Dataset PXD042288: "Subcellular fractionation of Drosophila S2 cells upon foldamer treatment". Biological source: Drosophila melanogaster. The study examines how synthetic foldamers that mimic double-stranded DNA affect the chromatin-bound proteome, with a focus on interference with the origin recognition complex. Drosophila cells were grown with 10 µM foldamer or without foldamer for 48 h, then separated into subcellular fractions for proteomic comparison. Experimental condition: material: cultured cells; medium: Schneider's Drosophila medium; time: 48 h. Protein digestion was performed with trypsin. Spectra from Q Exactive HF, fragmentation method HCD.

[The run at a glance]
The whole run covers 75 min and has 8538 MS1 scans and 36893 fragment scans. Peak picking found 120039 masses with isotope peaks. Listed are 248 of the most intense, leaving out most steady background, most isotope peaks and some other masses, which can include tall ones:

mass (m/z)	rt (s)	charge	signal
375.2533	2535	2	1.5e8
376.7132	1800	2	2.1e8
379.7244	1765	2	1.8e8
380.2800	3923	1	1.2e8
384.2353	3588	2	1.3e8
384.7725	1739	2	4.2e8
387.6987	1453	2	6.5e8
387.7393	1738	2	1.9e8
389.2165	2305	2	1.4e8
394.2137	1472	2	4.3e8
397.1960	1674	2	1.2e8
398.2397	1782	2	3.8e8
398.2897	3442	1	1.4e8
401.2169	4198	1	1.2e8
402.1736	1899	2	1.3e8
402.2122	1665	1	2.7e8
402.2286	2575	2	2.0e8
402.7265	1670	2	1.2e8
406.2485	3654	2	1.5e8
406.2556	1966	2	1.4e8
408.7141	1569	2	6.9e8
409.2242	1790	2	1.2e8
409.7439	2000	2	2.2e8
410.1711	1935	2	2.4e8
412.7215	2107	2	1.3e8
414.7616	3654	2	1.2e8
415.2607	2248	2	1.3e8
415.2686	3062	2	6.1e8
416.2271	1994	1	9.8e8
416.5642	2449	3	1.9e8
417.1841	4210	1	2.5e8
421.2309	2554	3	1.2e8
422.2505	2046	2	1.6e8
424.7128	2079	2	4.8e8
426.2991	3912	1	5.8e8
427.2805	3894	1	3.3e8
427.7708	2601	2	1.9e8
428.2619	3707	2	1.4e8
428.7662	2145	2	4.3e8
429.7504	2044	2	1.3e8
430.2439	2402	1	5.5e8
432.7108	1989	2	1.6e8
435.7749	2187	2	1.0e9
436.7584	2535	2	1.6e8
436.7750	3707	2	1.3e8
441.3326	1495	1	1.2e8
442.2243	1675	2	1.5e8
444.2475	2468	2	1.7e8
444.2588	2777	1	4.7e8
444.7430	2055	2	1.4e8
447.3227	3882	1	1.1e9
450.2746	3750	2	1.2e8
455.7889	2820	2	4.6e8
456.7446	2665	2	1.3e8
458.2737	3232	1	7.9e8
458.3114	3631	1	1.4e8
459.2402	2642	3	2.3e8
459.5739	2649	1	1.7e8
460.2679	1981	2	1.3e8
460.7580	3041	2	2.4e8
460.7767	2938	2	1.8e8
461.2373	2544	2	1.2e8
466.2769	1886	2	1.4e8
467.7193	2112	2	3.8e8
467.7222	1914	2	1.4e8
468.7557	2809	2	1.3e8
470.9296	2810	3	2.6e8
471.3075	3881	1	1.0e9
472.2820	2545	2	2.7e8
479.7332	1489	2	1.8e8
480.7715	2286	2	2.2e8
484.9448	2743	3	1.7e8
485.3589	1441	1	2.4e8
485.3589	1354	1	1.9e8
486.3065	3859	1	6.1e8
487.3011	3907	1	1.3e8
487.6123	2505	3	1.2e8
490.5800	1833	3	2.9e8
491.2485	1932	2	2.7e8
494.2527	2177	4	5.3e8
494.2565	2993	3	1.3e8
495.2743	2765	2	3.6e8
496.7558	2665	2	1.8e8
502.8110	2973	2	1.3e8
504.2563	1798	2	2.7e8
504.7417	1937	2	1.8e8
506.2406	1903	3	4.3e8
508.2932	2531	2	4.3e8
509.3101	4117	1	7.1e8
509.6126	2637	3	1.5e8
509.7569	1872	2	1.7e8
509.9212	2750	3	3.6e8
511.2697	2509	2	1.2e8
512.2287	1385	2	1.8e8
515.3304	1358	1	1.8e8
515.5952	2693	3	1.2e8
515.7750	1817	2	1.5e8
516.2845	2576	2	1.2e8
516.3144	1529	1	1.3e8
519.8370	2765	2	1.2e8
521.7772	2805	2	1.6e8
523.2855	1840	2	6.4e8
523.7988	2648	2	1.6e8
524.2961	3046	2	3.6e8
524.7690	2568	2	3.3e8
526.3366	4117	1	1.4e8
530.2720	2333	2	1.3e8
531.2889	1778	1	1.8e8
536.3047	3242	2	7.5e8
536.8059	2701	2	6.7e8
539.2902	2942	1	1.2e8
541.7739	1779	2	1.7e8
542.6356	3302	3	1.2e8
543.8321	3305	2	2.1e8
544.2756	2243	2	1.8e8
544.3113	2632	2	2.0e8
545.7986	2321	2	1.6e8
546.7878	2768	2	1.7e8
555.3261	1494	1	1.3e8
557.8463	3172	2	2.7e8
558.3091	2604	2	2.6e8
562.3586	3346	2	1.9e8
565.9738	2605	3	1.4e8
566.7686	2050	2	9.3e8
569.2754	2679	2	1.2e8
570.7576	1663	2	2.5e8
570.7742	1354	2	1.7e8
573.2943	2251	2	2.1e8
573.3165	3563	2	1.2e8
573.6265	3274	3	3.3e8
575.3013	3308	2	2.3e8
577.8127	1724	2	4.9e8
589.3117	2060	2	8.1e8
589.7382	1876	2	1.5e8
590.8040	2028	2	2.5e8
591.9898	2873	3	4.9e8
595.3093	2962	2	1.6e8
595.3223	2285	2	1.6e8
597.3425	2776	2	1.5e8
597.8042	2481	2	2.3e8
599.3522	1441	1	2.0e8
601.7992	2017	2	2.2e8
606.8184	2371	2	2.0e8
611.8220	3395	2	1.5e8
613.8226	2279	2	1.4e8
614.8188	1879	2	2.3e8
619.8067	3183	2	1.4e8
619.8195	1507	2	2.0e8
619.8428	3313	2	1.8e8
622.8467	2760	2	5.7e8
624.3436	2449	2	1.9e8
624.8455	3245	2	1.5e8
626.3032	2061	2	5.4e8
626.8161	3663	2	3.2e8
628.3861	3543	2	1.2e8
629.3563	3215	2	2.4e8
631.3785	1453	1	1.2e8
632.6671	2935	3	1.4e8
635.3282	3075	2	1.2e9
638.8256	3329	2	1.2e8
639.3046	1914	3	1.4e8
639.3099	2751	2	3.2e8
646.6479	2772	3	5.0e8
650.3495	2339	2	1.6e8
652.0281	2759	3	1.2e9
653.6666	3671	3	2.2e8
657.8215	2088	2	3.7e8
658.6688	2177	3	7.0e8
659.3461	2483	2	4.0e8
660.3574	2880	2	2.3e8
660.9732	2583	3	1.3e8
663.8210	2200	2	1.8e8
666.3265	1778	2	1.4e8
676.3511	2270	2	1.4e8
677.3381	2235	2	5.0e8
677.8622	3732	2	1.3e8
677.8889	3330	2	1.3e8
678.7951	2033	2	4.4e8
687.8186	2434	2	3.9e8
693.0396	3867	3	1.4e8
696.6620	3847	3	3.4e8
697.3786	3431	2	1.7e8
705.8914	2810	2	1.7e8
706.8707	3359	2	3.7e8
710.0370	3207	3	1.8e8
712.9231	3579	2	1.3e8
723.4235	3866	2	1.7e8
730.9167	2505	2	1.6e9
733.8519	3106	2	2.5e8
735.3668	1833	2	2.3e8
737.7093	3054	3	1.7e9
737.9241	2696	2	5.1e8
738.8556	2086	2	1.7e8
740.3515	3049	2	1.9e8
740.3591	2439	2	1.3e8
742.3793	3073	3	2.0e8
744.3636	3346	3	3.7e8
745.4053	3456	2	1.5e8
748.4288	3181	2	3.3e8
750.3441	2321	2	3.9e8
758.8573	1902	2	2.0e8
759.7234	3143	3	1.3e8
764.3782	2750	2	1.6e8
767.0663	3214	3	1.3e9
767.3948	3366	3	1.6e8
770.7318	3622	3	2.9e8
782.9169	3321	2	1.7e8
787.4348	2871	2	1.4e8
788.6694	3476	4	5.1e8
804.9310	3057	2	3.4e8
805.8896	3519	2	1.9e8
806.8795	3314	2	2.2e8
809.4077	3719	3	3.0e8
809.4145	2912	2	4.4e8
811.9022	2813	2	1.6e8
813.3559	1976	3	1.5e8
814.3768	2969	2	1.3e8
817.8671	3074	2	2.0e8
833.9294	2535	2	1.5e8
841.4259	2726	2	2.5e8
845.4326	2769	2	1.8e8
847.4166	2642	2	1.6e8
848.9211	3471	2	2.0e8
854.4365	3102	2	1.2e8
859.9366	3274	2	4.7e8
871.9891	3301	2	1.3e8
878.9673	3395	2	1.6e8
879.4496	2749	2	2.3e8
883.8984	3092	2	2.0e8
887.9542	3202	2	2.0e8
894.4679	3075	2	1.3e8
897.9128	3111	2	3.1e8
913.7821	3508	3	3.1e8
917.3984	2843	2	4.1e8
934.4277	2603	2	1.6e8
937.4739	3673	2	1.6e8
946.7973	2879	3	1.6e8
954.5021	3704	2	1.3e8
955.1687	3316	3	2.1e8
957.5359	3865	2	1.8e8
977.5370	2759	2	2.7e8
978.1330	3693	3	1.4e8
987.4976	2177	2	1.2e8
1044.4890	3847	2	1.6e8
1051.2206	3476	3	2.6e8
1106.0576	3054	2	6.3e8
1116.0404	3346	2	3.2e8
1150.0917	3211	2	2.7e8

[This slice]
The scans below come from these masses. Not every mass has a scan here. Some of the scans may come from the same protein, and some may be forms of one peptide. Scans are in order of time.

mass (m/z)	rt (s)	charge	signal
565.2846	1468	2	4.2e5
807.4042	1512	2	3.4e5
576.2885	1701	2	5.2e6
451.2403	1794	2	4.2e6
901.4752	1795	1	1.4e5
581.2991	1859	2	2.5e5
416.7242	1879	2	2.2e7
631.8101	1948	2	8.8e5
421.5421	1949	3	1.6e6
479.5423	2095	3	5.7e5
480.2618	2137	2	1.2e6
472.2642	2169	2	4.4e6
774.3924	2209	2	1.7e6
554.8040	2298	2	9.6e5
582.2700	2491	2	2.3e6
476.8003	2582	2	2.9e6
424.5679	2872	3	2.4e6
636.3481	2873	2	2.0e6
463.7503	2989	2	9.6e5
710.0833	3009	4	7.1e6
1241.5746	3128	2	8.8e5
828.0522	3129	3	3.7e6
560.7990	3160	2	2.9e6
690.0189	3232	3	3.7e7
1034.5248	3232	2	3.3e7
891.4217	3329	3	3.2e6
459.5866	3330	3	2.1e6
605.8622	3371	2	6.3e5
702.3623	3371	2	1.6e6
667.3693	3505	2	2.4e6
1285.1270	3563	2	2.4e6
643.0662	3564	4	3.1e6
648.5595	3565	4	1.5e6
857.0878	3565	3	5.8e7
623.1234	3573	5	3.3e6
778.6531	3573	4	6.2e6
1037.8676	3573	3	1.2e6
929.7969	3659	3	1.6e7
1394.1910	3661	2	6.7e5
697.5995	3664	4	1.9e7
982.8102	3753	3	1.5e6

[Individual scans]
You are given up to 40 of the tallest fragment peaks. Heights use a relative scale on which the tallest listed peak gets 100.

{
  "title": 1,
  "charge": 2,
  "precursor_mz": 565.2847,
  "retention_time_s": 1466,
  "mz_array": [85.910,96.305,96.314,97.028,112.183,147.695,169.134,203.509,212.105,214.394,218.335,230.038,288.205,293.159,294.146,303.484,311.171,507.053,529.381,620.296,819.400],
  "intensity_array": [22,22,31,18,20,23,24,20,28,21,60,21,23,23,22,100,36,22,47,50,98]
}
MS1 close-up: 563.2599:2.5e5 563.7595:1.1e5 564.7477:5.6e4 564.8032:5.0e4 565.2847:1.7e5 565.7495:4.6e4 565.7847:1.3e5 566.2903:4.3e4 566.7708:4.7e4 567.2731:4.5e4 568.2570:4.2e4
Top candidate: NPVAQSTDAAR (very likely)
Protein: F-box/SPRY domain-containing protein 1 (Fsn, Q9V6L9)
Fragment assignments:
819.400 y8
620.296 y6
311.171 b3
212.105 b2
293.159 b3-H2O
294.146 b3-NH3

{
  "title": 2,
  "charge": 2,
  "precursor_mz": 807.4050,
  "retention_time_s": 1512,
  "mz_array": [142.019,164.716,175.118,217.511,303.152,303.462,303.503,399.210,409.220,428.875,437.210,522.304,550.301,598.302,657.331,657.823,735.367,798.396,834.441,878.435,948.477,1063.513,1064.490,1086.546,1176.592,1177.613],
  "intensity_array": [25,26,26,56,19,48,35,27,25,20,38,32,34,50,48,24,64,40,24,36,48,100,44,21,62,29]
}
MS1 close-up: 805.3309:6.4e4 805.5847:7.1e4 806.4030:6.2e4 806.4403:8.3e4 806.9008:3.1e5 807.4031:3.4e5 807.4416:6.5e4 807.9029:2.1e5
Top candidate: LGEHLDNVHAQSHR picked at isotope +1 (near certain)
Protein: Protein misato (mst, O01939)
Fragment assignments:
1063.513 y9
735.367 y6
1176.592 y10
598.302 y5
657.331 y11 2+
948.477 y8
798.396 precursor-NH3 2+
437.210 b4
878.435 b8
550.301 b5
522.304 a5
399.210 y3
175.118 y1
409.220 a4
834.441 y7
1086.546 b10

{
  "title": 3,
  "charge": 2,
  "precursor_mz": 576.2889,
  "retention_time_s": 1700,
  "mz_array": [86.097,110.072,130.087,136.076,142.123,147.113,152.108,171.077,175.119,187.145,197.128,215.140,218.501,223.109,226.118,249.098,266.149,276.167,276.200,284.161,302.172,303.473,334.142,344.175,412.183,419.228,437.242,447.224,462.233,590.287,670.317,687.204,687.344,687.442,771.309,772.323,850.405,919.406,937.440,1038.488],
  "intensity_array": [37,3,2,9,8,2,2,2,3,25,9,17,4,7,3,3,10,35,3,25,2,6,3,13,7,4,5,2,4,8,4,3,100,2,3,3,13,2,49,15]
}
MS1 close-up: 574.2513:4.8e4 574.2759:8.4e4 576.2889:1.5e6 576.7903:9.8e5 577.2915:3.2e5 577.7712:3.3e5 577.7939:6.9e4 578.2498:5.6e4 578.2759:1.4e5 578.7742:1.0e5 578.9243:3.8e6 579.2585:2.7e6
Top candidate: ITSYPQADTR (near certain)
Protein: Protein misato (mst, O01939)
Fragment assignments:
687.344 y6
937.440 y8
86.097 L/I immonium
276.167 y2
284.161 b3-H2O
187.145 a2
215.140 b2
1038.488 y9
850.405 y7
344.175 y6 2+
136.076 Y immonium
197.128 b2-H2O
590.287 y5
412.183 int(PQAD)
670.317 y6-NH3
462.233 y4
226.118 int(PQ)
175.119 y1
447.224 b4-H2O
302.172 b3

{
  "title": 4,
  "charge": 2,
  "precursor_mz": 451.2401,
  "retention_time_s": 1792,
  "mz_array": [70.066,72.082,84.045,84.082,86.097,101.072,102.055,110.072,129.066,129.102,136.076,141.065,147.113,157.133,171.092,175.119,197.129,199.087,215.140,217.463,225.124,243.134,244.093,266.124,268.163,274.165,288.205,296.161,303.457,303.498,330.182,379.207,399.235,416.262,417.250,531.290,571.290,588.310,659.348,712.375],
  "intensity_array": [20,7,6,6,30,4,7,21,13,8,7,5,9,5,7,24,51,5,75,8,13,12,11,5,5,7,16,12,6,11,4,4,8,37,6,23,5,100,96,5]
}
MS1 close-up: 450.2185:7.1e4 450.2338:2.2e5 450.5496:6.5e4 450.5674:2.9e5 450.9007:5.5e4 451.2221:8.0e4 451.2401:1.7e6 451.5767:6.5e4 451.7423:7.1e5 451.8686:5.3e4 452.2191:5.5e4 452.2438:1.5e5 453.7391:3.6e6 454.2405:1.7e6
Top candidate: ELAGDQLR (near certain)
Protein: Protein misato (mst, O01939)
Fragment assignments:
588.310 y5
659.348 y6
215.140 a2
416.262 y3
86.097 L/I immonium
175.119 y1
531.290 y4
288.205 y2
225.124 b2-H2O
129.066 int(AG)
296.161 b3-H2O
243.134 b2
244.093 int(DQ)
399.235 y3-NH3
102.055 a1
84.045 E-H2O immonium
571.290 y5-NH3
101.072 Q immonium

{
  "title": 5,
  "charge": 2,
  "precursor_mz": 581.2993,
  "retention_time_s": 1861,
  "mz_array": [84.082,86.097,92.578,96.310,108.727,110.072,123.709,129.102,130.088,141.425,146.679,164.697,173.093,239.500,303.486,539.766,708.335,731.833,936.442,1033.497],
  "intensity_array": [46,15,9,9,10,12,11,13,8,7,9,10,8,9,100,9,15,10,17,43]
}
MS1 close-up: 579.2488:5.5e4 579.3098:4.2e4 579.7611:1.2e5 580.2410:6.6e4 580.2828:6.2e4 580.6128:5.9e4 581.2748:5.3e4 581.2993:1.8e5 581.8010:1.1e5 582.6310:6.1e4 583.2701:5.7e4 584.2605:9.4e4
Top candidate: KPDLFEEQR (very likely)
Protein: Carnosine N-methyltransferase unmet (unmet, Q9I7X6)
Fragment assignments:
84.082 K-NH3 immonium
1033.497 y8
936.442 y7
86.097 L/I immonium
708.335 y5

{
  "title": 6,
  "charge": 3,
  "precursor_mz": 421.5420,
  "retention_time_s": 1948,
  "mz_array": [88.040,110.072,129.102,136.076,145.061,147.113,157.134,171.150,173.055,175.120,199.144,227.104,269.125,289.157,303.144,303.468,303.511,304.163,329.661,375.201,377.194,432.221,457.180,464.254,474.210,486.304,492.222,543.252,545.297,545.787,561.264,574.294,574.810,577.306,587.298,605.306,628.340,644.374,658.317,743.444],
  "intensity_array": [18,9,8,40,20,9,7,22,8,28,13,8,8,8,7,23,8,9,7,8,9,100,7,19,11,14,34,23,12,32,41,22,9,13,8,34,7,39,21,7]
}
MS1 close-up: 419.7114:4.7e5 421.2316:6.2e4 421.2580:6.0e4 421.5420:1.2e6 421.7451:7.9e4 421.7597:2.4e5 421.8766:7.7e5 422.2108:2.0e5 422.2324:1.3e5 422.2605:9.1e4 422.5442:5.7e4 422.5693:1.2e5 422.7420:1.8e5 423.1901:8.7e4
Top candidate: DGYRLPEGAER (near certain)
Protein: Protein misato (mst, O01939)
Fragment assignments:
432.221 y4
561.264 y5
136.076 Y immonium
605.306 b5
492.222 b4
545.787 y9 2+
175.120 y1
543.252 y5-H2O
574.294 y10 2+
658.317 y6
145.061 a2
464.254 y8 2+
88.040 a1
474.210 b4-H2O
304.163 y2
377.194 int(GYR)
173.055 b2
375.201 y3
587.298 b5-H2O
227.104 int(PE)
329.661 y6 2+

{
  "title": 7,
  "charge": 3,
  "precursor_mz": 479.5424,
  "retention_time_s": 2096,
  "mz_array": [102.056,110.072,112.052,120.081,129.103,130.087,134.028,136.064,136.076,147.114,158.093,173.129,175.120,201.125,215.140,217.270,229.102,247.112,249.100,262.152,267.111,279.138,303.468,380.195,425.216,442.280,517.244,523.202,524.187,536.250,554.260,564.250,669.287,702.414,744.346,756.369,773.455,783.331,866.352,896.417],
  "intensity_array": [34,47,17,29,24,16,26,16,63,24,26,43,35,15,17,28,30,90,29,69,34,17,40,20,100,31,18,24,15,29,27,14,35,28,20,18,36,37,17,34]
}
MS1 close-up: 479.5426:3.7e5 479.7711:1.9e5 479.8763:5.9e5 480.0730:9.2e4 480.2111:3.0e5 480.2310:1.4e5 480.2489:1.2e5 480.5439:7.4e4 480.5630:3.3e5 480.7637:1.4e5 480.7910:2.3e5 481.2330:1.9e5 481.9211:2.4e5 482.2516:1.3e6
Top candidate: C[+58.0055]LEHLNDEYSR (very likely)
Protein: Protein misato (mst, O01939)
Fragment assignments:
425.216 y3
247.112 a2
262.152 y2
136.076 Y immonium
110.072 H immonium
783.331 y6
175.120 y1
669.287 y5
896.417 y7
267.111 int(EH)
102.056 E immonium
249.100 int(EH-H2O)
536.250 y4-H2O
554.260 y4
134.028 a1
158.093 y1-NH3
523.202 b4-H2O
380.195 int(LEH)
517.244 y8 2+

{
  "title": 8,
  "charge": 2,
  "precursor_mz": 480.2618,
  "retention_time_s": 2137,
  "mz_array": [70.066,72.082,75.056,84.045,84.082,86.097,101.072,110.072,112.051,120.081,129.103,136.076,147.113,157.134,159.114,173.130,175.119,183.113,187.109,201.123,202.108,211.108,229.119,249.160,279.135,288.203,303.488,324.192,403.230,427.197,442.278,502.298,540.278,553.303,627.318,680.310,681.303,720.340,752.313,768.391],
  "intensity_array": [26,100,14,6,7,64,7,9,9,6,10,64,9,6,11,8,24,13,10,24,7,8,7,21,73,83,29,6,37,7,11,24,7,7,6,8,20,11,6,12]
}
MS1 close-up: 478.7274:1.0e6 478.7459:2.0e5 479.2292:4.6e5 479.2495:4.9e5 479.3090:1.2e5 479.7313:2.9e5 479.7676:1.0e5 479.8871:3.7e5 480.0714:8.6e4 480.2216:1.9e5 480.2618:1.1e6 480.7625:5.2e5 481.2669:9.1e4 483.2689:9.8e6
Top candidate: TIQDVVER (long shot)
Protein: ADAM 17-like protease (Tace, Q9VAC5), if the peptide is right
Fragment assignments:
72.082 V immonium
86.097 L/I immonium
403.230 y3
175.119 y1
502.298 y4
768.391 b7-NH3
101.072 Q immonium
84.045 E-H2O immonium

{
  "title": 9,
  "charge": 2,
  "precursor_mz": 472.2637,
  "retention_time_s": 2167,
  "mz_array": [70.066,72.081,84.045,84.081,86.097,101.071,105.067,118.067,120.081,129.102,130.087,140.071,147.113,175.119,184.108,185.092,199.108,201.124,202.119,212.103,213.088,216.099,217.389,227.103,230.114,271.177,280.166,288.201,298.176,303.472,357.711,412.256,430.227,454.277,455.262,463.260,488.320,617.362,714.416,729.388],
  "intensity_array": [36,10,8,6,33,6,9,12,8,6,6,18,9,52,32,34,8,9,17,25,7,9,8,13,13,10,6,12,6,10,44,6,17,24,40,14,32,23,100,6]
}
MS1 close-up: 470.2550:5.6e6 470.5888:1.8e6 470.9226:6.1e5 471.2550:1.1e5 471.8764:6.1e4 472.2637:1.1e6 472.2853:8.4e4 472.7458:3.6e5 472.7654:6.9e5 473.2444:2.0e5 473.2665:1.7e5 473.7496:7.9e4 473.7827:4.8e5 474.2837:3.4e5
Top candidate: QTPESLLR (near certain)
Protein: Protein misato (mst, O01939)
Fragment assignments:
714.416 y6
175.119 y1
357.711 y6 2+
70.066 P immonium
86.097 L/I immonium
488.320 y4
212.103 b2-H2O
617.362 y5
202.119 a2
463.260 precursor-H2O 2+
227.103 int(PE)
230.114 b2
288.201 y2
271.177 y2-NH3
201.124 int(SL)
199.108 int(TP)
84.045 E-H2O immonium
213.088 b2-NH3
101.071 a1

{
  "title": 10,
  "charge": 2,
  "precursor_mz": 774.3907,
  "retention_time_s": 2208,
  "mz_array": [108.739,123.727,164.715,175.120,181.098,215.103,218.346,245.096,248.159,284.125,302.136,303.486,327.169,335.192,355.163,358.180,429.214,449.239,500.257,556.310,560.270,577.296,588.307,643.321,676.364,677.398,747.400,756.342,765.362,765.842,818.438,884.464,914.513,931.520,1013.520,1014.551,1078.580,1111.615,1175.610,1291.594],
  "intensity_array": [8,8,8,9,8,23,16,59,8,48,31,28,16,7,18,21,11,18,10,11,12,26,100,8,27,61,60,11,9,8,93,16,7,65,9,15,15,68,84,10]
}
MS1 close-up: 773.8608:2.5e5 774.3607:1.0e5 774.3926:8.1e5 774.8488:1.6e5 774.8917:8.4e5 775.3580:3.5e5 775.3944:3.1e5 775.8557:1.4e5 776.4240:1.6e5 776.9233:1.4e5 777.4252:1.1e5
Top candidate: VDSAPM(ox)LAAVQNSTK (near certain)
Protein: Protein misato (mst, O01939)
Fragment assignments:
588.307 y11 2+
818.438 y8
1175.610 y11
1111.615 y11-CH4SO
931.520 y9
747.400 y7
245.096 int(PM(ox))
284.125 b3-H2O
302.136 b3
676.364 y6
577.296 y5
215.103 b2
358.180 int(PM(ox)L)
355.163 b4-H2O
449.239 y4
560.270 y5-NH3
556.310 y11-CH4SO 2+
500.257 int(PM(ox)LAA)
248.159 y2
335.192 y3

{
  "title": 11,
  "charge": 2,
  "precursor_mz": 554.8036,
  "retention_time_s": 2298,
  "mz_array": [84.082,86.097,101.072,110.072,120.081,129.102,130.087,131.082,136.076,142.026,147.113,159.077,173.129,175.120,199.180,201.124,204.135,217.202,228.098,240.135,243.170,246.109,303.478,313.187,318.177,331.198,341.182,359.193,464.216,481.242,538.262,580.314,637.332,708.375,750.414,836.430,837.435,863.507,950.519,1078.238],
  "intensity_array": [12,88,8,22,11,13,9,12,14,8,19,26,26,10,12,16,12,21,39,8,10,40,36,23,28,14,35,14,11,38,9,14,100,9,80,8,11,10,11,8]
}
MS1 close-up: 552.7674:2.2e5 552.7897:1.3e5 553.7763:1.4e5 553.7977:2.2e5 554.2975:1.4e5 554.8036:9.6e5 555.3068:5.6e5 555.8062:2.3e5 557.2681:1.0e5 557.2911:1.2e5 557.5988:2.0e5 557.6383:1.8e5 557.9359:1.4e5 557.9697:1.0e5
Top candidate: TGSIIGVYNGK (near certain)
Protein: 40S ribosomal protein S15 (RpS15, Q7JZW2)
Fragment assignments:
637.332 y6
86.097 L/I immonium
750.414 y7
246.109 b3
228.098 b3-H2O
481.242 y4
341.182 b4-H2O
318.177 y3
173.129 int(SI-CO)
159.077 b2
147.113 y1
201.124 int(SI)
331.198 a4
359.193 b4
580.314 y5
136.076 Y immonium
129.102 y1-H2O
204.135 y2
84.082 K-NH3 immonium
131.082 a2
464.216 y4-NH3
863.507 y8
130.087 y1-NH3

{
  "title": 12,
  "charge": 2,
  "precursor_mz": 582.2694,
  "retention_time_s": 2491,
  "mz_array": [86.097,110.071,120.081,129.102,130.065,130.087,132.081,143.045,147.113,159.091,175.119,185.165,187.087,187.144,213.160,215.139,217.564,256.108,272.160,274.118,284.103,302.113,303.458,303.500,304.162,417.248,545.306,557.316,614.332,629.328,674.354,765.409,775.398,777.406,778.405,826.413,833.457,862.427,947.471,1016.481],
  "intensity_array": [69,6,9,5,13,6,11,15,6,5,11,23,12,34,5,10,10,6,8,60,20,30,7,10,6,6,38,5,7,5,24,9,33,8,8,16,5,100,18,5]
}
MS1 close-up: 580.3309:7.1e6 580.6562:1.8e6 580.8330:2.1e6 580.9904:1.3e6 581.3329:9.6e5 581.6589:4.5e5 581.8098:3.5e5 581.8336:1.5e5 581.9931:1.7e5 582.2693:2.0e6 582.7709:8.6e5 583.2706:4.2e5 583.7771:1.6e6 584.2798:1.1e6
Top candidate: DWSTEGALER (near certain)
Protein: Carnosine N-methyltransferase unmet (unmet, Q9I7X6)
Fragment assignments:
862.427 y8
86.097 L/I immonium
274.118 a2
545.306 y5
775.398 y7
302.113 b2
674.354 y6
284.103 b2-H2O
175.119 y1
417.248 y3
304.162 y2
159.091 W immonium

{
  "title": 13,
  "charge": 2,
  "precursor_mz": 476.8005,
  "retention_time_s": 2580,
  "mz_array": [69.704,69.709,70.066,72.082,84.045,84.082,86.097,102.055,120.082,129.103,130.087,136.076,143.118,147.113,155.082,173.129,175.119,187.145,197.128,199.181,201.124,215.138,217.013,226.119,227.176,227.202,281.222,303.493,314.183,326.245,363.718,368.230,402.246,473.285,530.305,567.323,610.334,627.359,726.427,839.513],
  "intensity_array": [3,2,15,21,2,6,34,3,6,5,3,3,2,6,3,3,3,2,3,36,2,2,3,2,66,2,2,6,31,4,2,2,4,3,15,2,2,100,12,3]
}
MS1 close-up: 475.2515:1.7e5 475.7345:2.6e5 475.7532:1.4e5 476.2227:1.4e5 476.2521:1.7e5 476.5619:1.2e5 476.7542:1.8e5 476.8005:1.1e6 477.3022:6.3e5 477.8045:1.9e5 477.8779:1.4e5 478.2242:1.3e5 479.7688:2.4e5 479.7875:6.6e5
Top candidate: ILVPGAGLGR (near certain)
Protein: Carnosine N-methyltransferase unmet (unmet, Q9I7X6)
Fragment assignments:
627.359 y7
227.176 b2
199.181 a2
86.097 L/I immonium
314.183 y7 2+
72.082 V immonium
70.066 P immonium
530.305 y6
726.427 y8
402.246 y4
326.245 b3
839.513 y9
473.285 y5
175.119 y1
155.082 int(PG)
197.128 int(VP)
610.334 y7-NH3
363.718 y8 2+
226.119 int(PGA)

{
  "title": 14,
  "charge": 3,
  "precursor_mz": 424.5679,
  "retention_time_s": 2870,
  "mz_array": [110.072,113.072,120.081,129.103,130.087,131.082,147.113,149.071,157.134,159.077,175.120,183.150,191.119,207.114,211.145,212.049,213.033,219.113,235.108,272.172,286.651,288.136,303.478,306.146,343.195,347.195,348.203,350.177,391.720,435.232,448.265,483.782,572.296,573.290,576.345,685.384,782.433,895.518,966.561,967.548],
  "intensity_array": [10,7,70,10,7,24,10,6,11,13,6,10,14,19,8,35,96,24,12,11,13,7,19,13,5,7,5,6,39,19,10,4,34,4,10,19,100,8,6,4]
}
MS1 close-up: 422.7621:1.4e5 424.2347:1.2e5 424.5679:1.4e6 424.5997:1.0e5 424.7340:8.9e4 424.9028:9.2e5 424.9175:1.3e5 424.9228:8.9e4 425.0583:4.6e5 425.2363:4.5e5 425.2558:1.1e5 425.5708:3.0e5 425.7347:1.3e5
Top candidate: ASFALPLHYPR (near certain)
Protein: Protein misato (mst, O01939)
Fragment assignments:
782.433 y6
120.081 F immonium
391.720 y6 2+
572.296 y4
219.113 int(FA)
131.082 a2
207.114 int(SF-CO)
685.384 y5
435.232 y3
191.119 int(FA-CO)
159.077 b2
286.651 y4 2+
306.146 b3
235.108 int(SF)
272.172 y2
183.150 int(LP-CO)
448.265 y7 2+
110.072 H immonium
211.145 int(LP)
895.518 y7
288.136 b3-H2O
966.561 y8
175.120 y1
343.195 y5 2+
348.203 int(PLH)
483.782 y8 2+

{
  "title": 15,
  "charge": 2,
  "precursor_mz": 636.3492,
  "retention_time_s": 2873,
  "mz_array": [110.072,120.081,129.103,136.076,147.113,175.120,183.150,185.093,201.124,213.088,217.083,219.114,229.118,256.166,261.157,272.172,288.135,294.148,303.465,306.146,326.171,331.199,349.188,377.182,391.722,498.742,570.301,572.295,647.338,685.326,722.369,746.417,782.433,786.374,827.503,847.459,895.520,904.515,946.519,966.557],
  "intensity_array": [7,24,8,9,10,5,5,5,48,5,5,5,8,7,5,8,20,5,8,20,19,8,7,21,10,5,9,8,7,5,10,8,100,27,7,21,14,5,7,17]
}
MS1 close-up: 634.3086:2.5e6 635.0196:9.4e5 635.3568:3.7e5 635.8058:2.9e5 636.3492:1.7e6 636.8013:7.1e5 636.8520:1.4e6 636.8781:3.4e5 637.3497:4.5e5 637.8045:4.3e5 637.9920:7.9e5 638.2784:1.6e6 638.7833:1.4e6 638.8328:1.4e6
The same neutral mass as scan 14, at another charge and at about the same time. Recurring here: scan 14's b3, y1, y2, y4, y6, y6 2+, y7 and y8.
Top candidate: ASFALPLHYPR (near certain)
Protein: Protein misato (mst, O01939)
Fragment assignments:
782.433 y6
120.081 F immonium
377.182 b4
306.146 b3
288.135 b3-H2O
966.557 y8
895.520 y7
391.722 y6 2+
136.076 Y immonium
572.295 y4
272.172 y2
110.072 H immonium
349.188 a4
175.120 y1
219.114 int(FA)

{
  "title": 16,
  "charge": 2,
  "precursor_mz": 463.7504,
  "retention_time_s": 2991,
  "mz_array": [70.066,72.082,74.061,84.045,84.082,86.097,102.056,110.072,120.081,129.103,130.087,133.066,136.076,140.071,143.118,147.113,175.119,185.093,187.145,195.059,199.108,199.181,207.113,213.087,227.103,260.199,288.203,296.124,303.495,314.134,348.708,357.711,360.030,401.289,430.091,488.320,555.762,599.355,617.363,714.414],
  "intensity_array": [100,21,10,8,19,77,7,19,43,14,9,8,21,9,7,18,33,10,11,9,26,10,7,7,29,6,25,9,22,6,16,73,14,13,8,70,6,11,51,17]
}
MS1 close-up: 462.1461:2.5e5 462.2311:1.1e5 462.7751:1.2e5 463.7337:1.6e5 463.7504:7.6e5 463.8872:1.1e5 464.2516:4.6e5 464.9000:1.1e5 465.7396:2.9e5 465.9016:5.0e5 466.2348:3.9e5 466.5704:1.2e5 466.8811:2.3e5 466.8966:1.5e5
Relative to scan 9, the neutral mass is about 17.03 Da lighter. Shared peaks include that scan's y1, y2, y4, y5, y6 and y6 2+. Shifted by that mass: scan 9's b2 to 213.087.
Top candidate: (pyro)-QTPESLLR (near certain)
Protein: Protein misato (mst, O01939)
Fragment assignments:
70.066 P immonium
86.097 L/I immonium
357.711 y6 2+
488.320 y4
617.363 y5
175.119 y1
227.103 int(PE)
199.108 int(TP)
288.203 y2
714.414 y6
348.708 y6-H2O 2+
401.289 y3
599.355 y5-H2O
74.061 T immonium
185.093 a2
296.124 int(PES-H2O)
84.045 a1
213.087 b2
102.056 E immonium
314.134 int(PES)

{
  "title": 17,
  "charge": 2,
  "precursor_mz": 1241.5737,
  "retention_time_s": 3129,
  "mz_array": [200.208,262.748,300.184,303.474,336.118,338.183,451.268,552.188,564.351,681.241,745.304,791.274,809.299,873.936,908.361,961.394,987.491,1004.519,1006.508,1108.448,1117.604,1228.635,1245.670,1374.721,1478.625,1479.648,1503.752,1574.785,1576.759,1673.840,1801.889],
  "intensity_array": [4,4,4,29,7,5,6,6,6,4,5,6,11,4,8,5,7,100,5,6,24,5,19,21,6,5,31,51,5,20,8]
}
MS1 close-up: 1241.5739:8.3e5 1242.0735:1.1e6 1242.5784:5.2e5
Top candidate: YGDESEQVAEEQLPNNDILYR (near certain)
Protein: Protein misato (mst, O01939)
Fragment assignments:
1004.519 y8
1574.785 y13
1503.752 y12
1117.604 y9
1374.721 y11
1673.840 y14
1245.670 y10
809.299 b7
1801.889 y15
908.361 b8
336.118 b3
987.491 y8-NH3
451.268 y3
1108.448 b10
564.351 y4
791.274 b7-H2O
552.188 b5
1478.625 b13
1228.635 y10-NH3
961.394 b9-H2O
338.183 y2
681.241 b6

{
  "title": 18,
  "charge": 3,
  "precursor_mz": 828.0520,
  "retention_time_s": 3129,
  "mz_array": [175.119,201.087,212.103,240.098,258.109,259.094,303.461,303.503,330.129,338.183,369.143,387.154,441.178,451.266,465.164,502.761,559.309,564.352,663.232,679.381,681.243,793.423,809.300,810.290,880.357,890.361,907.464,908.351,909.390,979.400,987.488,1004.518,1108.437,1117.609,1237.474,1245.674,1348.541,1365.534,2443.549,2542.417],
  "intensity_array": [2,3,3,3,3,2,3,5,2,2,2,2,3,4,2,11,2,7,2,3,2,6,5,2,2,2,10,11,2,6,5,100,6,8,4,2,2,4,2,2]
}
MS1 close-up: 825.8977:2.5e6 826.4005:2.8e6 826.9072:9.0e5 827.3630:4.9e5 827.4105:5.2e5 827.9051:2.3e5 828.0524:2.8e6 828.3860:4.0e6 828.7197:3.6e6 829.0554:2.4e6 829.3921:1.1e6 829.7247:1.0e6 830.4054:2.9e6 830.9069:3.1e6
Same neutral mass as scan 17, at another charge and at about the same time. The peaks in common include scan 17's b8, b10, y2, y3, y4, y8, y9 and y10.
Top candidate: YGDESEQVAEEQLPNNDILYR (near certain)
Protein: Protein misato (mst, O01939)
Fragment assignments:
1004.518 y8
502.761 y8 2+
908.351 b8
907.464 y7
1117.609 y9
564.352 y4
979.400 b9
1108.437 b10
793.423 y6
987.488 y8-NH3
809.300 b7
1237.474 b11
1365.534 b12
451.266 y3
201.087 int(AE)
240.098 int(EQ-H2O)
258.109 int(EQ)
679.381 y5
212.103 int(PN)
175.119 y1
681.243 b6
338.183 y2
890.361 b8-H2O
663.232 b6-H2O
330.129 int(AEE)
1348.541 b12-NH3
465.164 b4
369.143 int(EEQ-H2O)
559.309 y9 2+
259.094 int(EE)
1245.674 y10
387.154 int(EEQ)

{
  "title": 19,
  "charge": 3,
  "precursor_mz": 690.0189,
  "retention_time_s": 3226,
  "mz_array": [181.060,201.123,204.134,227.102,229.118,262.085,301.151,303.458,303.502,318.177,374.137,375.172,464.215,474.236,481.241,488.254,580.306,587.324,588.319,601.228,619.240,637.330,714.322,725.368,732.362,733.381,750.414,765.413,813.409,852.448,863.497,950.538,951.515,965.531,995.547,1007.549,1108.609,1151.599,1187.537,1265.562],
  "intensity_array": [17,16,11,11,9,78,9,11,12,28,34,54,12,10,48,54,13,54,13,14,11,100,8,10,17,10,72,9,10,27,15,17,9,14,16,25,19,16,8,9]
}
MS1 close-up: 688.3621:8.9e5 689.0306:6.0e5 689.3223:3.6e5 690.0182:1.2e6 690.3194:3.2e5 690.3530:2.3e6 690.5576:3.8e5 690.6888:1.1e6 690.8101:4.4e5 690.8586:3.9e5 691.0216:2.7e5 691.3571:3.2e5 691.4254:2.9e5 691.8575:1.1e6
Compared with scan 11, the neutral mass is about 959.44 Da heavier. The peaks in common include scan 11's y2, y3, y4, y5, y6, y7 and y8.
Top candidate: NM(ox)IIVPEM(ox)TGSIIGVYNGK (near certain)
Protein: 40S ribosomal protein S15 (RpS15, Q7JZW2)
Fragment assignments:
637.330 y6
262.085 b2
750.414 y7
587.324 b5
375.172 b3
488.254 b4
481.241 y4
374.137 int(PEM(ox))
318.177 y3
1007.549 y10
1108.609 y11
950.538 y9
732.362 y14-H2O 2+
201.123 int(SI)
863.497 y8
580.306 y5
464.215 y4-NH3
619.240 int(PEM(ox)TGS)
204.134 y2
227.102 int(PE)
733.381 y7-NH3
813.409 b7
301.151 y3-NH3
1187.537 b11-H2O

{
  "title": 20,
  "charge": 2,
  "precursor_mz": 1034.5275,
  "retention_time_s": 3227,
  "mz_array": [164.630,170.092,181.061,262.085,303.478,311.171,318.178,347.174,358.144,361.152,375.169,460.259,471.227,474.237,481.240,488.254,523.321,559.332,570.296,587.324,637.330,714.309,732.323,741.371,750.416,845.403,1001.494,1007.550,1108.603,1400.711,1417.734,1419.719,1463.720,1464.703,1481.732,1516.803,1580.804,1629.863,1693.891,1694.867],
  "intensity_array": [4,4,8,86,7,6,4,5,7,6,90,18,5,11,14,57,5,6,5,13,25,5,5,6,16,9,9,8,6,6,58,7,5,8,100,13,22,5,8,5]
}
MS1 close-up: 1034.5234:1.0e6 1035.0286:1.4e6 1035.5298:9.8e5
Same neutral mass as scan 19, in a different charge state and at about the same time. Recurring here: scan 19's b4, b5, y3, y4, y6, y7, y10 and y11.
Top candidate: NM(ox)IIVPEM(ox)TGSIIGVYNGK (near certain)
Protein: 40S ribosomal protein S15 (RpS15, Q7JZW2)
Fragment assignments:
1481.732 y14
375.169 b3
262.085 b2
1417.734 y14-CH4SO
488.254 b4
637.330 y6
1580.804 y15
460.259 a4
750.416 y7
481.240 y4
587.324 b5
1516.803 y15-CH4SO
1464.703 y14-NH3
1693.891 y16
1007.550 y10
358.144 b3-NH3
311.171 b3-CH4SO
741.371 y14 2+
559.332 a5
1108.603 y11
471.227 b4-NH3
347.174 a3
1463.720 y14-H2O
523.321 b5-CH4SO
570.296 b5-NH3
318.178 y3

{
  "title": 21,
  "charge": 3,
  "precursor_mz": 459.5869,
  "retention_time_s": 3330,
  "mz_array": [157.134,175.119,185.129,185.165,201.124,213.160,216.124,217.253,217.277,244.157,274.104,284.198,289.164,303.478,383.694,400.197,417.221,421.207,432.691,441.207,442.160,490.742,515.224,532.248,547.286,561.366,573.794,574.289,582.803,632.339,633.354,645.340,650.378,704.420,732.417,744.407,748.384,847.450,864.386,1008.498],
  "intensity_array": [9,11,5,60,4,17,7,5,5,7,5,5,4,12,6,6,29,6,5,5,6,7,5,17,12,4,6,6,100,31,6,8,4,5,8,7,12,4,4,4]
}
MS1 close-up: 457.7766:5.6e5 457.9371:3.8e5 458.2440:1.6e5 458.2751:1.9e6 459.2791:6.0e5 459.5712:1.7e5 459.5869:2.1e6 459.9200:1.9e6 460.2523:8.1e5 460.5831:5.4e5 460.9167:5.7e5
Top candidate: LVAIGSSTRRC[+58.0055]R (very likely)
Protein: ADAM metallopeptidase with thrombospondin type 1 motif B, isoform C (AdamTS-B, Q8MRL5)
Fragment assignments:
582.803 y10 2+
185.165 a2
632.339 y11 2+
213.160 b2
547.286 y9 2+
175.119 y1
157.134 int(AI-CO)
490.742 y8 2+
574.289 y10-NH3 2+
573.794 y10-H2O 2+
284.198 b3
185.129 int(AI)

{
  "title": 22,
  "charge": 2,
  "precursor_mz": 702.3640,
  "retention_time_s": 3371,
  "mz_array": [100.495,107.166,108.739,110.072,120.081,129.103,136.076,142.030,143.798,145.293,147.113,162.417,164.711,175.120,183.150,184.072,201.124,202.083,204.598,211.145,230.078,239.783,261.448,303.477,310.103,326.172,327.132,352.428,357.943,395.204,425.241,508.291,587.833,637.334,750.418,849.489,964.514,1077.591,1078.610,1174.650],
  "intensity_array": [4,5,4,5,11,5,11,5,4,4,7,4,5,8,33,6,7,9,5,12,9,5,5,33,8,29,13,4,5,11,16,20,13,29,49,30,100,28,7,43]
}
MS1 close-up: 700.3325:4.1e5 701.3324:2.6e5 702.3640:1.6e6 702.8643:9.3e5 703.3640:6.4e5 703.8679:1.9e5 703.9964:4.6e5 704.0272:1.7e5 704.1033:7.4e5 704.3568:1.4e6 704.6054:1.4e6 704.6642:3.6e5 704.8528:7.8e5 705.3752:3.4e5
Top candidate: none found

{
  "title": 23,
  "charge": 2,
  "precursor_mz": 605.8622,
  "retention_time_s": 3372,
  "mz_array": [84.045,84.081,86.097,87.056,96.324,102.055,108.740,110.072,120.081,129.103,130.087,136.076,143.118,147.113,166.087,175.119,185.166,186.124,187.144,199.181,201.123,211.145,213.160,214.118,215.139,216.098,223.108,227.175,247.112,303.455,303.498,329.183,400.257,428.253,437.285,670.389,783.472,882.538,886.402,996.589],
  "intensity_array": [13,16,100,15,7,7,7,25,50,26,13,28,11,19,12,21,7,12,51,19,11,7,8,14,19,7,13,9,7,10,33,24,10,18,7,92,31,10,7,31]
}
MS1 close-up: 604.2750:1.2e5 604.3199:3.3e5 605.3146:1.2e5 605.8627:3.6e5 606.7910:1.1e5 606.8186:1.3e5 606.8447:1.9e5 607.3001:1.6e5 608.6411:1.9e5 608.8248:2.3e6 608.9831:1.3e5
Top candidate: TLNVLPGLIRD (likely)
Protein: Protein misato (mst, O01939), if the peptide is right
Fragment assignments:
86.097 L/I immonium
670.389 y6
187.144 a2
996.589 y9
783.472 y7
329.183 b3
199.181 int(LI-CO)
215.139 b2
428.253 b4
87.056 N immonium
214.118 int(NV)
186.124 int(NV-CO)
882.538 y8
400.257 a4
227.175 int(LI)
213.160 int(VL)
185.166 int(VL-CO)
211.145 int(LP)

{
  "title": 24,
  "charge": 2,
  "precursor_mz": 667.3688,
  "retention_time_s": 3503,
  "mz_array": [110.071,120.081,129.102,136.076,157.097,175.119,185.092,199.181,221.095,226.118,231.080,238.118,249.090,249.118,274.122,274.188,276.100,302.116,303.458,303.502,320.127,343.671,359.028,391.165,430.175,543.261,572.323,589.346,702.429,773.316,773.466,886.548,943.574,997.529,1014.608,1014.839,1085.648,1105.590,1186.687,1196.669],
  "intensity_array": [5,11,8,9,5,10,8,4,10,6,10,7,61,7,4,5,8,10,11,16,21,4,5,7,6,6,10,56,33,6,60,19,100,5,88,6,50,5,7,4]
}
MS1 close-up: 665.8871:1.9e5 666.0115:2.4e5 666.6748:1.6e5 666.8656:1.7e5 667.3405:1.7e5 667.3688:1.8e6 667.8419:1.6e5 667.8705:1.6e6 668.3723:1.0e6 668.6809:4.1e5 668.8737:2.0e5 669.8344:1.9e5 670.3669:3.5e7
Top candidate: M(ox)TAAGLALPFGLR (near certain)
Protein: Protein misato (mst, O01939)
Fragment assignments:
943.574 y9
1014.608 y10
249.090 b2
773.466 y7
589.346 y5
1085.648 y11
702.429 y6
320.127 b3
886.548 y8
120.081 F immonium
175.119 y1
231.080 b2-H2O
221.095 a2
572.323 y5-NH3
302.116 b3-H2O
185.092 b2-CH4SO
1186.687 y12
391.165 b4
543.261 b6-H2O
430.175 b5-H2O

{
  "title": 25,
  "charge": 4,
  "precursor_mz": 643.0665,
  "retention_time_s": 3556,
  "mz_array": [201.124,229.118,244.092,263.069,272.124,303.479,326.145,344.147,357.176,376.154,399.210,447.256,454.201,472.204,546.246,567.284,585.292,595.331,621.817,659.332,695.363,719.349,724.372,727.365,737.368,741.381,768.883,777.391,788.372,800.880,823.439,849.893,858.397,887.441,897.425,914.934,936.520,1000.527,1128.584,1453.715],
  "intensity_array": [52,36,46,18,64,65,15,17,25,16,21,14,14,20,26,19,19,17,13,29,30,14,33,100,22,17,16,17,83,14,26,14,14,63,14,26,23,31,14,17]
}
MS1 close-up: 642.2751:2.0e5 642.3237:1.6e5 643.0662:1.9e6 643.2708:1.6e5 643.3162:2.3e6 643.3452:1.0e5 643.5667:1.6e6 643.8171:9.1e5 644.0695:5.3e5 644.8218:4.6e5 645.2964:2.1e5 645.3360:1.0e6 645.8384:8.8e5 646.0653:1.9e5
Top candidate: GVDLDQLLDM(ox)PNNQLVELM(ox)HSR (near certain)
Protein: 40S ribosomal protein S15 (RpS15, Q7JZW2)
Fragment assignments:
727.365 y12 2+
788.372 y6
272.124 b3
887.441 y7
201.124 int(DL-CO)
244.092 int(DQ)
229.118 int(DL)
724.372 y6-CH4SO
1000.527 y8
695.363 y12-CH4SO 2+
659.332 y5
914.934 y15 2+
823.439 y7-CH4SO
546.246 y4
357.176 int(LDQ)
399.210 y3
472.204 int(DLDQ)
263.069 int(DM(ox))
344.147 int(DLD)
1453.715 y12
741.381 b7
595.331 y5-CH4SO
768.883 y13-CH4SO 2+
376.154 int(LDM(ox))
326.145 int(PNN)
858.397 y14 2+
800.880 y13 2+
1128.584 y9
621.817 y10 2+

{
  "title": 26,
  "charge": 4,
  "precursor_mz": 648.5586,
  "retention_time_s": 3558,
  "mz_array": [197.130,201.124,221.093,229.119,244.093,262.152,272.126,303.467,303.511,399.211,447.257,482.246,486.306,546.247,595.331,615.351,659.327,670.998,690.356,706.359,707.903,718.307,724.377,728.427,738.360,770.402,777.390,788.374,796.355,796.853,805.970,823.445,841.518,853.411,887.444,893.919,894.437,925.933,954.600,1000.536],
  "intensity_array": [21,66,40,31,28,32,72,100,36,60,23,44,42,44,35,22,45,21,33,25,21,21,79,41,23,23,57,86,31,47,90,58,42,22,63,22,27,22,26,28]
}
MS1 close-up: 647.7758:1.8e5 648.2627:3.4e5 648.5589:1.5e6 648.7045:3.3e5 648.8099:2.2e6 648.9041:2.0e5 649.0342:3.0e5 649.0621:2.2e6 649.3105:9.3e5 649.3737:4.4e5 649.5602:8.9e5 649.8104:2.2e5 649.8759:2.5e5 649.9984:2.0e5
Top candidate: GVDLDQLLDMPNNQLVELM(ox)HSR with a potassium ion in place of a proton (+37.956 Da) (unlocalised) (toss-up)
Protein: 40S ribosomal protein S15 (RpS15, Q7JZW2), if the peptide is right
Fragment assignments:
788.374 y6
724.377 y6-CH4SO
272.126 b3
887.444 y7
399.211 y3
823.445 y7-CH4SO
659.327 y5
546.247 y4
482.246 y4-CH4SO
595.331 y5-CH4SO
262.152 y2
1000.536 y8

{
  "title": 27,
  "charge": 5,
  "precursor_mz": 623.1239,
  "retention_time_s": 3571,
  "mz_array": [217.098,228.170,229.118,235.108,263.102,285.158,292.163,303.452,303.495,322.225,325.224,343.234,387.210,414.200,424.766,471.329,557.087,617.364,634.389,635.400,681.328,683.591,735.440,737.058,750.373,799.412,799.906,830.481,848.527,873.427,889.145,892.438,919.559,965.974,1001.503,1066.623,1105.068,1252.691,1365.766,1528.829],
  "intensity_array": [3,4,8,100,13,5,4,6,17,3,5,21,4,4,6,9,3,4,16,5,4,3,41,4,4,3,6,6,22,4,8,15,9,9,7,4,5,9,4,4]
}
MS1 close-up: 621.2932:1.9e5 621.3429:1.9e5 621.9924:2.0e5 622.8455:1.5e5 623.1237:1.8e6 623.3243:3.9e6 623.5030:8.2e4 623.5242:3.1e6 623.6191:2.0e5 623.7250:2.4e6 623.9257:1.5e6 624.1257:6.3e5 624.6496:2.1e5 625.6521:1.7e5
Top candidate: DFGQVEVKPEM(ox)IGHYLGEFALTYKPVK (very likely)
Protein: 40S ribosomal protein S15 (RpS15, Q7JZW2)
Fragment assignments:
235.108 a2
735.440 y6
848.527 y7
343.234 y3
634.389 y5
263.102 b2
1252.691 y11
919.559 y8
471.329 y4
229.118 int(VE)
424.766 y7 2+
1105.068 y19 2+
325.224 y3-H2O
617.364 y5-NH3
292.163 int(YK)
414.200 int(GQVE)
1365.766 y12
228.170 y2-H2O
1528.829 y13
737.058 y19 3+
1066.623 y9

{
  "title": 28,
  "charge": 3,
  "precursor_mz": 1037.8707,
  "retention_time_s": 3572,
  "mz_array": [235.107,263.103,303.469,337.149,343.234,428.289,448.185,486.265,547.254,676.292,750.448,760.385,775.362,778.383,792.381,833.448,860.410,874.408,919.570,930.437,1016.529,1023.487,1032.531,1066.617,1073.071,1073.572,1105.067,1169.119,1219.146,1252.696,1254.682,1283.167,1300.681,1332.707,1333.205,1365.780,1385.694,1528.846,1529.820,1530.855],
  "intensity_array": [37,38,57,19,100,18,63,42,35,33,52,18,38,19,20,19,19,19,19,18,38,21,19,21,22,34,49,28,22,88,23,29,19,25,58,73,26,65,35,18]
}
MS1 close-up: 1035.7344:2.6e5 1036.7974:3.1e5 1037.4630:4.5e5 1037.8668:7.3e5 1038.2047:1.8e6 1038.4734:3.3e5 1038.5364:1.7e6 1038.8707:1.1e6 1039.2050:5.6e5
Same neutral mass as scan 27, at another charge and at about the same time. Recurring here: that scan's b2, y3, y8, y9, y11, y12, y13 and y19 2+.
Top candidate: DFGQVEVKPEM(ox)IGHYLGEFALTYKPVK (near certain)
Protein: 40S ribosomal protein S15 (RpS15, Q7JZW2)
Fragment assignments:
343.234 y3
1252.696 y11
1365.780 y12
1528.846 y13
448.185 b4
1333.205 y23 2+ 13C
1105.067 y19 2+
775.362 b7
1016.529 precursor-CH4SO 3+
263.103 b2
235.107 a2
547.254 b5
1073.572 y19-CH4SO 2+ 13C
676.292 b6
1283.167 y22 2+
1169.119 y20 2+
1332.707 y23 2+
1073.071 y19-CH4SO 2+
1023.487 b18 2+
1066.617 y9
792.381 b14 2+
919.570 y8
833.448 y14 2+

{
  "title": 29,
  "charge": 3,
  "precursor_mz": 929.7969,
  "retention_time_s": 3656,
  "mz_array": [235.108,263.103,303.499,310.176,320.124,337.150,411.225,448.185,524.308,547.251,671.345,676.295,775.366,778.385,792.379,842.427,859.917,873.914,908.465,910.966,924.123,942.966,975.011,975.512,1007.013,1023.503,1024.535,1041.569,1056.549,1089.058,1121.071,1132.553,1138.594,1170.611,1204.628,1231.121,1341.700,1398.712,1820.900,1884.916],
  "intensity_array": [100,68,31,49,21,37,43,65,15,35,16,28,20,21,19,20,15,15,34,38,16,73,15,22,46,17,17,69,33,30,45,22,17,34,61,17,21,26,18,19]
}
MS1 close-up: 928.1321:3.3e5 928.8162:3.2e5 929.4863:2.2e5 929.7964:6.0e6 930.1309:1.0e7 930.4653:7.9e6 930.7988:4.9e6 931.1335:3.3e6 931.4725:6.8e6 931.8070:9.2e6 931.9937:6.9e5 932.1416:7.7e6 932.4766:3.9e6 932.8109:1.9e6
Against scan 27, this peptide measures about 324.21 Da lighter. The peaks in common include that scan's b2. Shifted by that mass: scan 27's y5 to 310.176 (y2 here), y6 to 411.225 (y3 here), y7 to 524.308 (y4 here), y12 to 1041.569 (y9 here), y13 to 1204.628 (y10 here).
Top candidate: DFGQVEVKPEM(ox)IGHYLGEFALTYK (near certain)
Protein: 40S ribosomal protein S15 (RpS15, Q7JZW2)
Fragment assignments:
235.108 a2
942.966 y16 2+
1041.569 y9
263.103 b2
448.185 b4
1204.628 y10
310.176 y2
1007.013 y17 2+
1121.071 y19 2+
411.225 y3
910.966 y16-CH4SO 2+
547.251 b5
1170.611 y20 2+
908.465 precursor-CH4SO 3+
1056.549 y18 2+
676.295 b6
1398.712 y12
1132.553 b20 2+
975.512 y17-CH4SO 2+ 13C
1341.700 y11
320.124 b3
775.366 b7
842.427 y22 3+
1884.916 y16
792.379 b14 2+
1023.503 b18 2+
1024.535 y9-NH3
924.123 precursor-NH3 3+
671.345 y11 2+
524.308 y4
975.011 y17-CH4SO 2+
873.914 b15 2+

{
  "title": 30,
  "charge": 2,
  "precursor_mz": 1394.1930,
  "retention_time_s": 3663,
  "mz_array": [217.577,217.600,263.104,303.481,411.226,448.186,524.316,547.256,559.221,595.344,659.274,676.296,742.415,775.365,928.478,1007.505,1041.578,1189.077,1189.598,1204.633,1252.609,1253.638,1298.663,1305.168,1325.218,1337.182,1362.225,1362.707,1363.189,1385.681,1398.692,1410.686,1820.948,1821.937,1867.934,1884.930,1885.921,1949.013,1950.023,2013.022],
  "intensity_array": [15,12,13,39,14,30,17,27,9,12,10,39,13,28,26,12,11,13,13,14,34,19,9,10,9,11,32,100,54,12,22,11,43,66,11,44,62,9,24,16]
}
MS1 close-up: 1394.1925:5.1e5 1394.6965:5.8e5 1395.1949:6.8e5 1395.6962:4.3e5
The same neutral mass as scan 29, at another charge and at about the same time. Shared peaks include that scan's b6, b7, y3, y4, y9, y10, y12 and y16.
Top candidate: DFGQVEVKPEM(ox)IGHYLGEFALTYK (near certain)
Protein: 40S ribosomal protein S15 (RpS15, Q7JZW2)
Fragment assignments:
1885.921 y16 13C
1884.930 y16
676.296 b6
448.186 b4
775.365 b7
547.256 b5
928.478 y8
1398.692 y12
524.316 y4
2013.022 y17
1204.633 y10
411.226 y3
742.415 y6
263.104 b2
1189.077 b21 2+
1385.681 precursor-NH3 2+
595.344 y5
1041.578 y9
659.274 b6-NH3
1949.013 y17-CH4SO

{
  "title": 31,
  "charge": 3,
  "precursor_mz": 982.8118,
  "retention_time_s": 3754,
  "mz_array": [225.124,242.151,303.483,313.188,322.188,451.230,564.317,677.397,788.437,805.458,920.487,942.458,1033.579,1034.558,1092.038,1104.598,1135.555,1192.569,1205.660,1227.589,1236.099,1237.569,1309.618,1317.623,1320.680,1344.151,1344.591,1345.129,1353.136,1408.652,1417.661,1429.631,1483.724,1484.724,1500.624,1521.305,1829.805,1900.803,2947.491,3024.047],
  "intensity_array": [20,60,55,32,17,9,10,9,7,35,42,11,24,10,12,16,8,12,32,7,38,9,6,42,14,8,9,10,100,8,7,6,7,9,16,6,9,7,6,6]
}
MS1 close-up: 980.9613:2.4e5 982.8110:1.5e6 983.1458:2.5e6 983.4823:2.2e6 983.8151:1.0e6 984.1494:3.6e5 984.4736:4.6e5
Top candidate: LQAYSNSGLERDEYDTALDQLLEFR (near certain)
Protein: Protein misato (mst, O01939)
Fragment assignments:
1353.136 y23 2+
242.151 b2
1317.623 y22 2+
920.487 y7
1236.099 y21 2+
805.458 y6
1205.660 y10
313.188 b3
1033.579 y8
225.124 b2-NH3
322.188 y2
1104.598 y9
1320.680 y11
1192.569 y20 2+
1092.038 y18 2+
942.458 y15 2+
564.317 y4
1484.724 y12 13C
451.230 y3
677.397 y5
1135.555 y19 2+
1408.652 y24-NH3 2+
1344.151 y23-H2O 2+
1227.589 y21-NH3 2+
788.437 y6-NH3
1483.724 y12

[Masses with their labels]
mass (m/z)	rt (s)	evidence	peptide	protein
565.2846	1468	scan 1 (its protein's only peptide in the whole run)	NPVAQSTDAAR	Fsn (rests on one peptide)
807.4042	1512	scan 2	LGEHLDNVHAQSHR picked at isotope +1	mst
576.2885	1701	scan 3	ITSYPQADTR	mst
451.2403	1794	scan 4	ELAGDQLR	mst
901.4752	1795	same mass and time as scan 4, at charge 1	ELAGDQLR	mst
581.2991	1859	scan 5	KPDLFEEQR	unmet
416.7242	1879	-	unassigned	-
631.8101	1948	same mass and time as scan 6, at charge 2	DGYRLPEGAER	mst
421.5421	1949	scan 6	DGYRLPEGAER	mst
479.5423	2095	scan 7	C[+58.0055]LEHLNDEYSR	mst
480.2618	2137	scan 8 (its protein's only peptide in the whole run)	TIQDVVER (only a guess)	Tace, if the peptide is right (rests on one peptide)
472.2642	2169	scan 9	QTPESLLR	mst
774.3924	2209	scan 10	VDSAPM(ox)LAAVQNSTK	mst
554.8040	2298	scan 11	TGSIIGVYNGK	RpS15
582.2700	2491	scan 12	DWSTEGALER	unmet
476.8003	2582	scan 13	ILVPGAGLGR	unmet
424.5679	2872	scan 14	ASFALPLHYPR	mst
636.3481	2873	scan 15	ASFALPLHYPR	mst
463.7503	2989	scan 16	(pyro)-QTPESLLR	mst
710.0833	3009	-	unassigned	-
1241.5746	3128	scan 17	YGDESEQVAEEQLPNNDILYR	mst
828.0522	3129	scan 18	YGDESEQVAEEQLPNNDILYR	mst
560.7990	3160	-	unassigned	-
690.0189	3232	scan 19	NM(ox)IIVPEM(ox)TGSIIGVYNGK	RpS15
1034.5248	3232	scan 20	NM(ox)IIVPEM(ox)TGSIIGVYNGK	RpS15
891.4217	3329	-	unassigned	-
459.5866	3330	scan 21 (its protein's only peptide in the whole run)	LVAIGSSTRRC[+58.0055]R	AdamTS-B (rests on one peptide)
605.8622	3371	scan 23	TLNVLPGLIRD (uncertain)	mst, if the peptide is right
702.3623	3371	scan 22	unassigned	-
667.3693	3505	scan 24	M(ox)TAAGLALPFGLR	mst
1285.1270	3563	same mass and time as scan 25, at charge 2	GVDLDQLLDM(ox)PNNQLVELM(ox)HSR	RpS15
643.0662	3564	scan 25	GVDLDQLLDM(ox)PNNQLVELM(ox)HSR	RpS15
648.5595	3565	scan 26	GVDLDQLLDMPNNQLVELM(ox)HSR with a potassium ion in place of a proton (+37.956 Da); the site is not settled (only a guess)	RpS15, if the peptide is right
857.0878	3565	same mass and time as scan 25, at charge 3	GVDLDQLLDM(ox)PNNQLVELM(ox)HSR	RpS15
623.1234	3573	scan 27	DFGQVEVKPEM(ox)IGHYLGEFALTYKPVK	RpS15
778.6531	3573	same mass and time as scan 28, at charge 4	DFGQVEVKPEM(ox)IGHYLGEFALTYKPVK	RpS15
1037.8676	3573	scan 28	DFGQVEVKPEM(ox)IGHYLGEFALTYKPVK	RpS15
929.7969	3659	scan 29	DFGQVEVKPEM(ox)IGHYLGEFALTYK	RpS15
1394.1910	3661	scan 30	DFGQVEVKPEM(ox)IGHYLGEFALTYK	RpS15
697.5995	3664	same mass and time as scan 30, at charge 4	DFGQVEVKPEM(ox)IGHYLGEFALTYK	RpS15
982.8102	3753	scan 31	LQAYSNSGLERDEYDTALDQLLEFR	mst

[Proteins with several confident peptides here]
- Scans 2, 3, 4, 6, 7, 9, 10, 14, 15, 16, 17, 18, 24 and 31: 11 peptides of Protein misato (mst, O01939). These scans cover residues 33-53, 242-273, 349-356, 368-380, 431-438, 491-501, 507-535 and 541-565 of its 574 residues. Scan 23 may belong here too.
- Scans 5, 12 and 13: 3 peptides of Carnosine N-methyltransferase unmet (unmet, Q9I7X6). These scans cover residues 155-164, 191-200 and 394-402 of its 456 residues.
- Scans 11, 19, 20, 25, 27, 28, 29 and 30: 5 peptides of 40S ribosomal protein S15 (RpS15, Q7JZW2). These scans cover residues 22-43 and 85-130 of its 148 residues. Scan 26 may belong here too.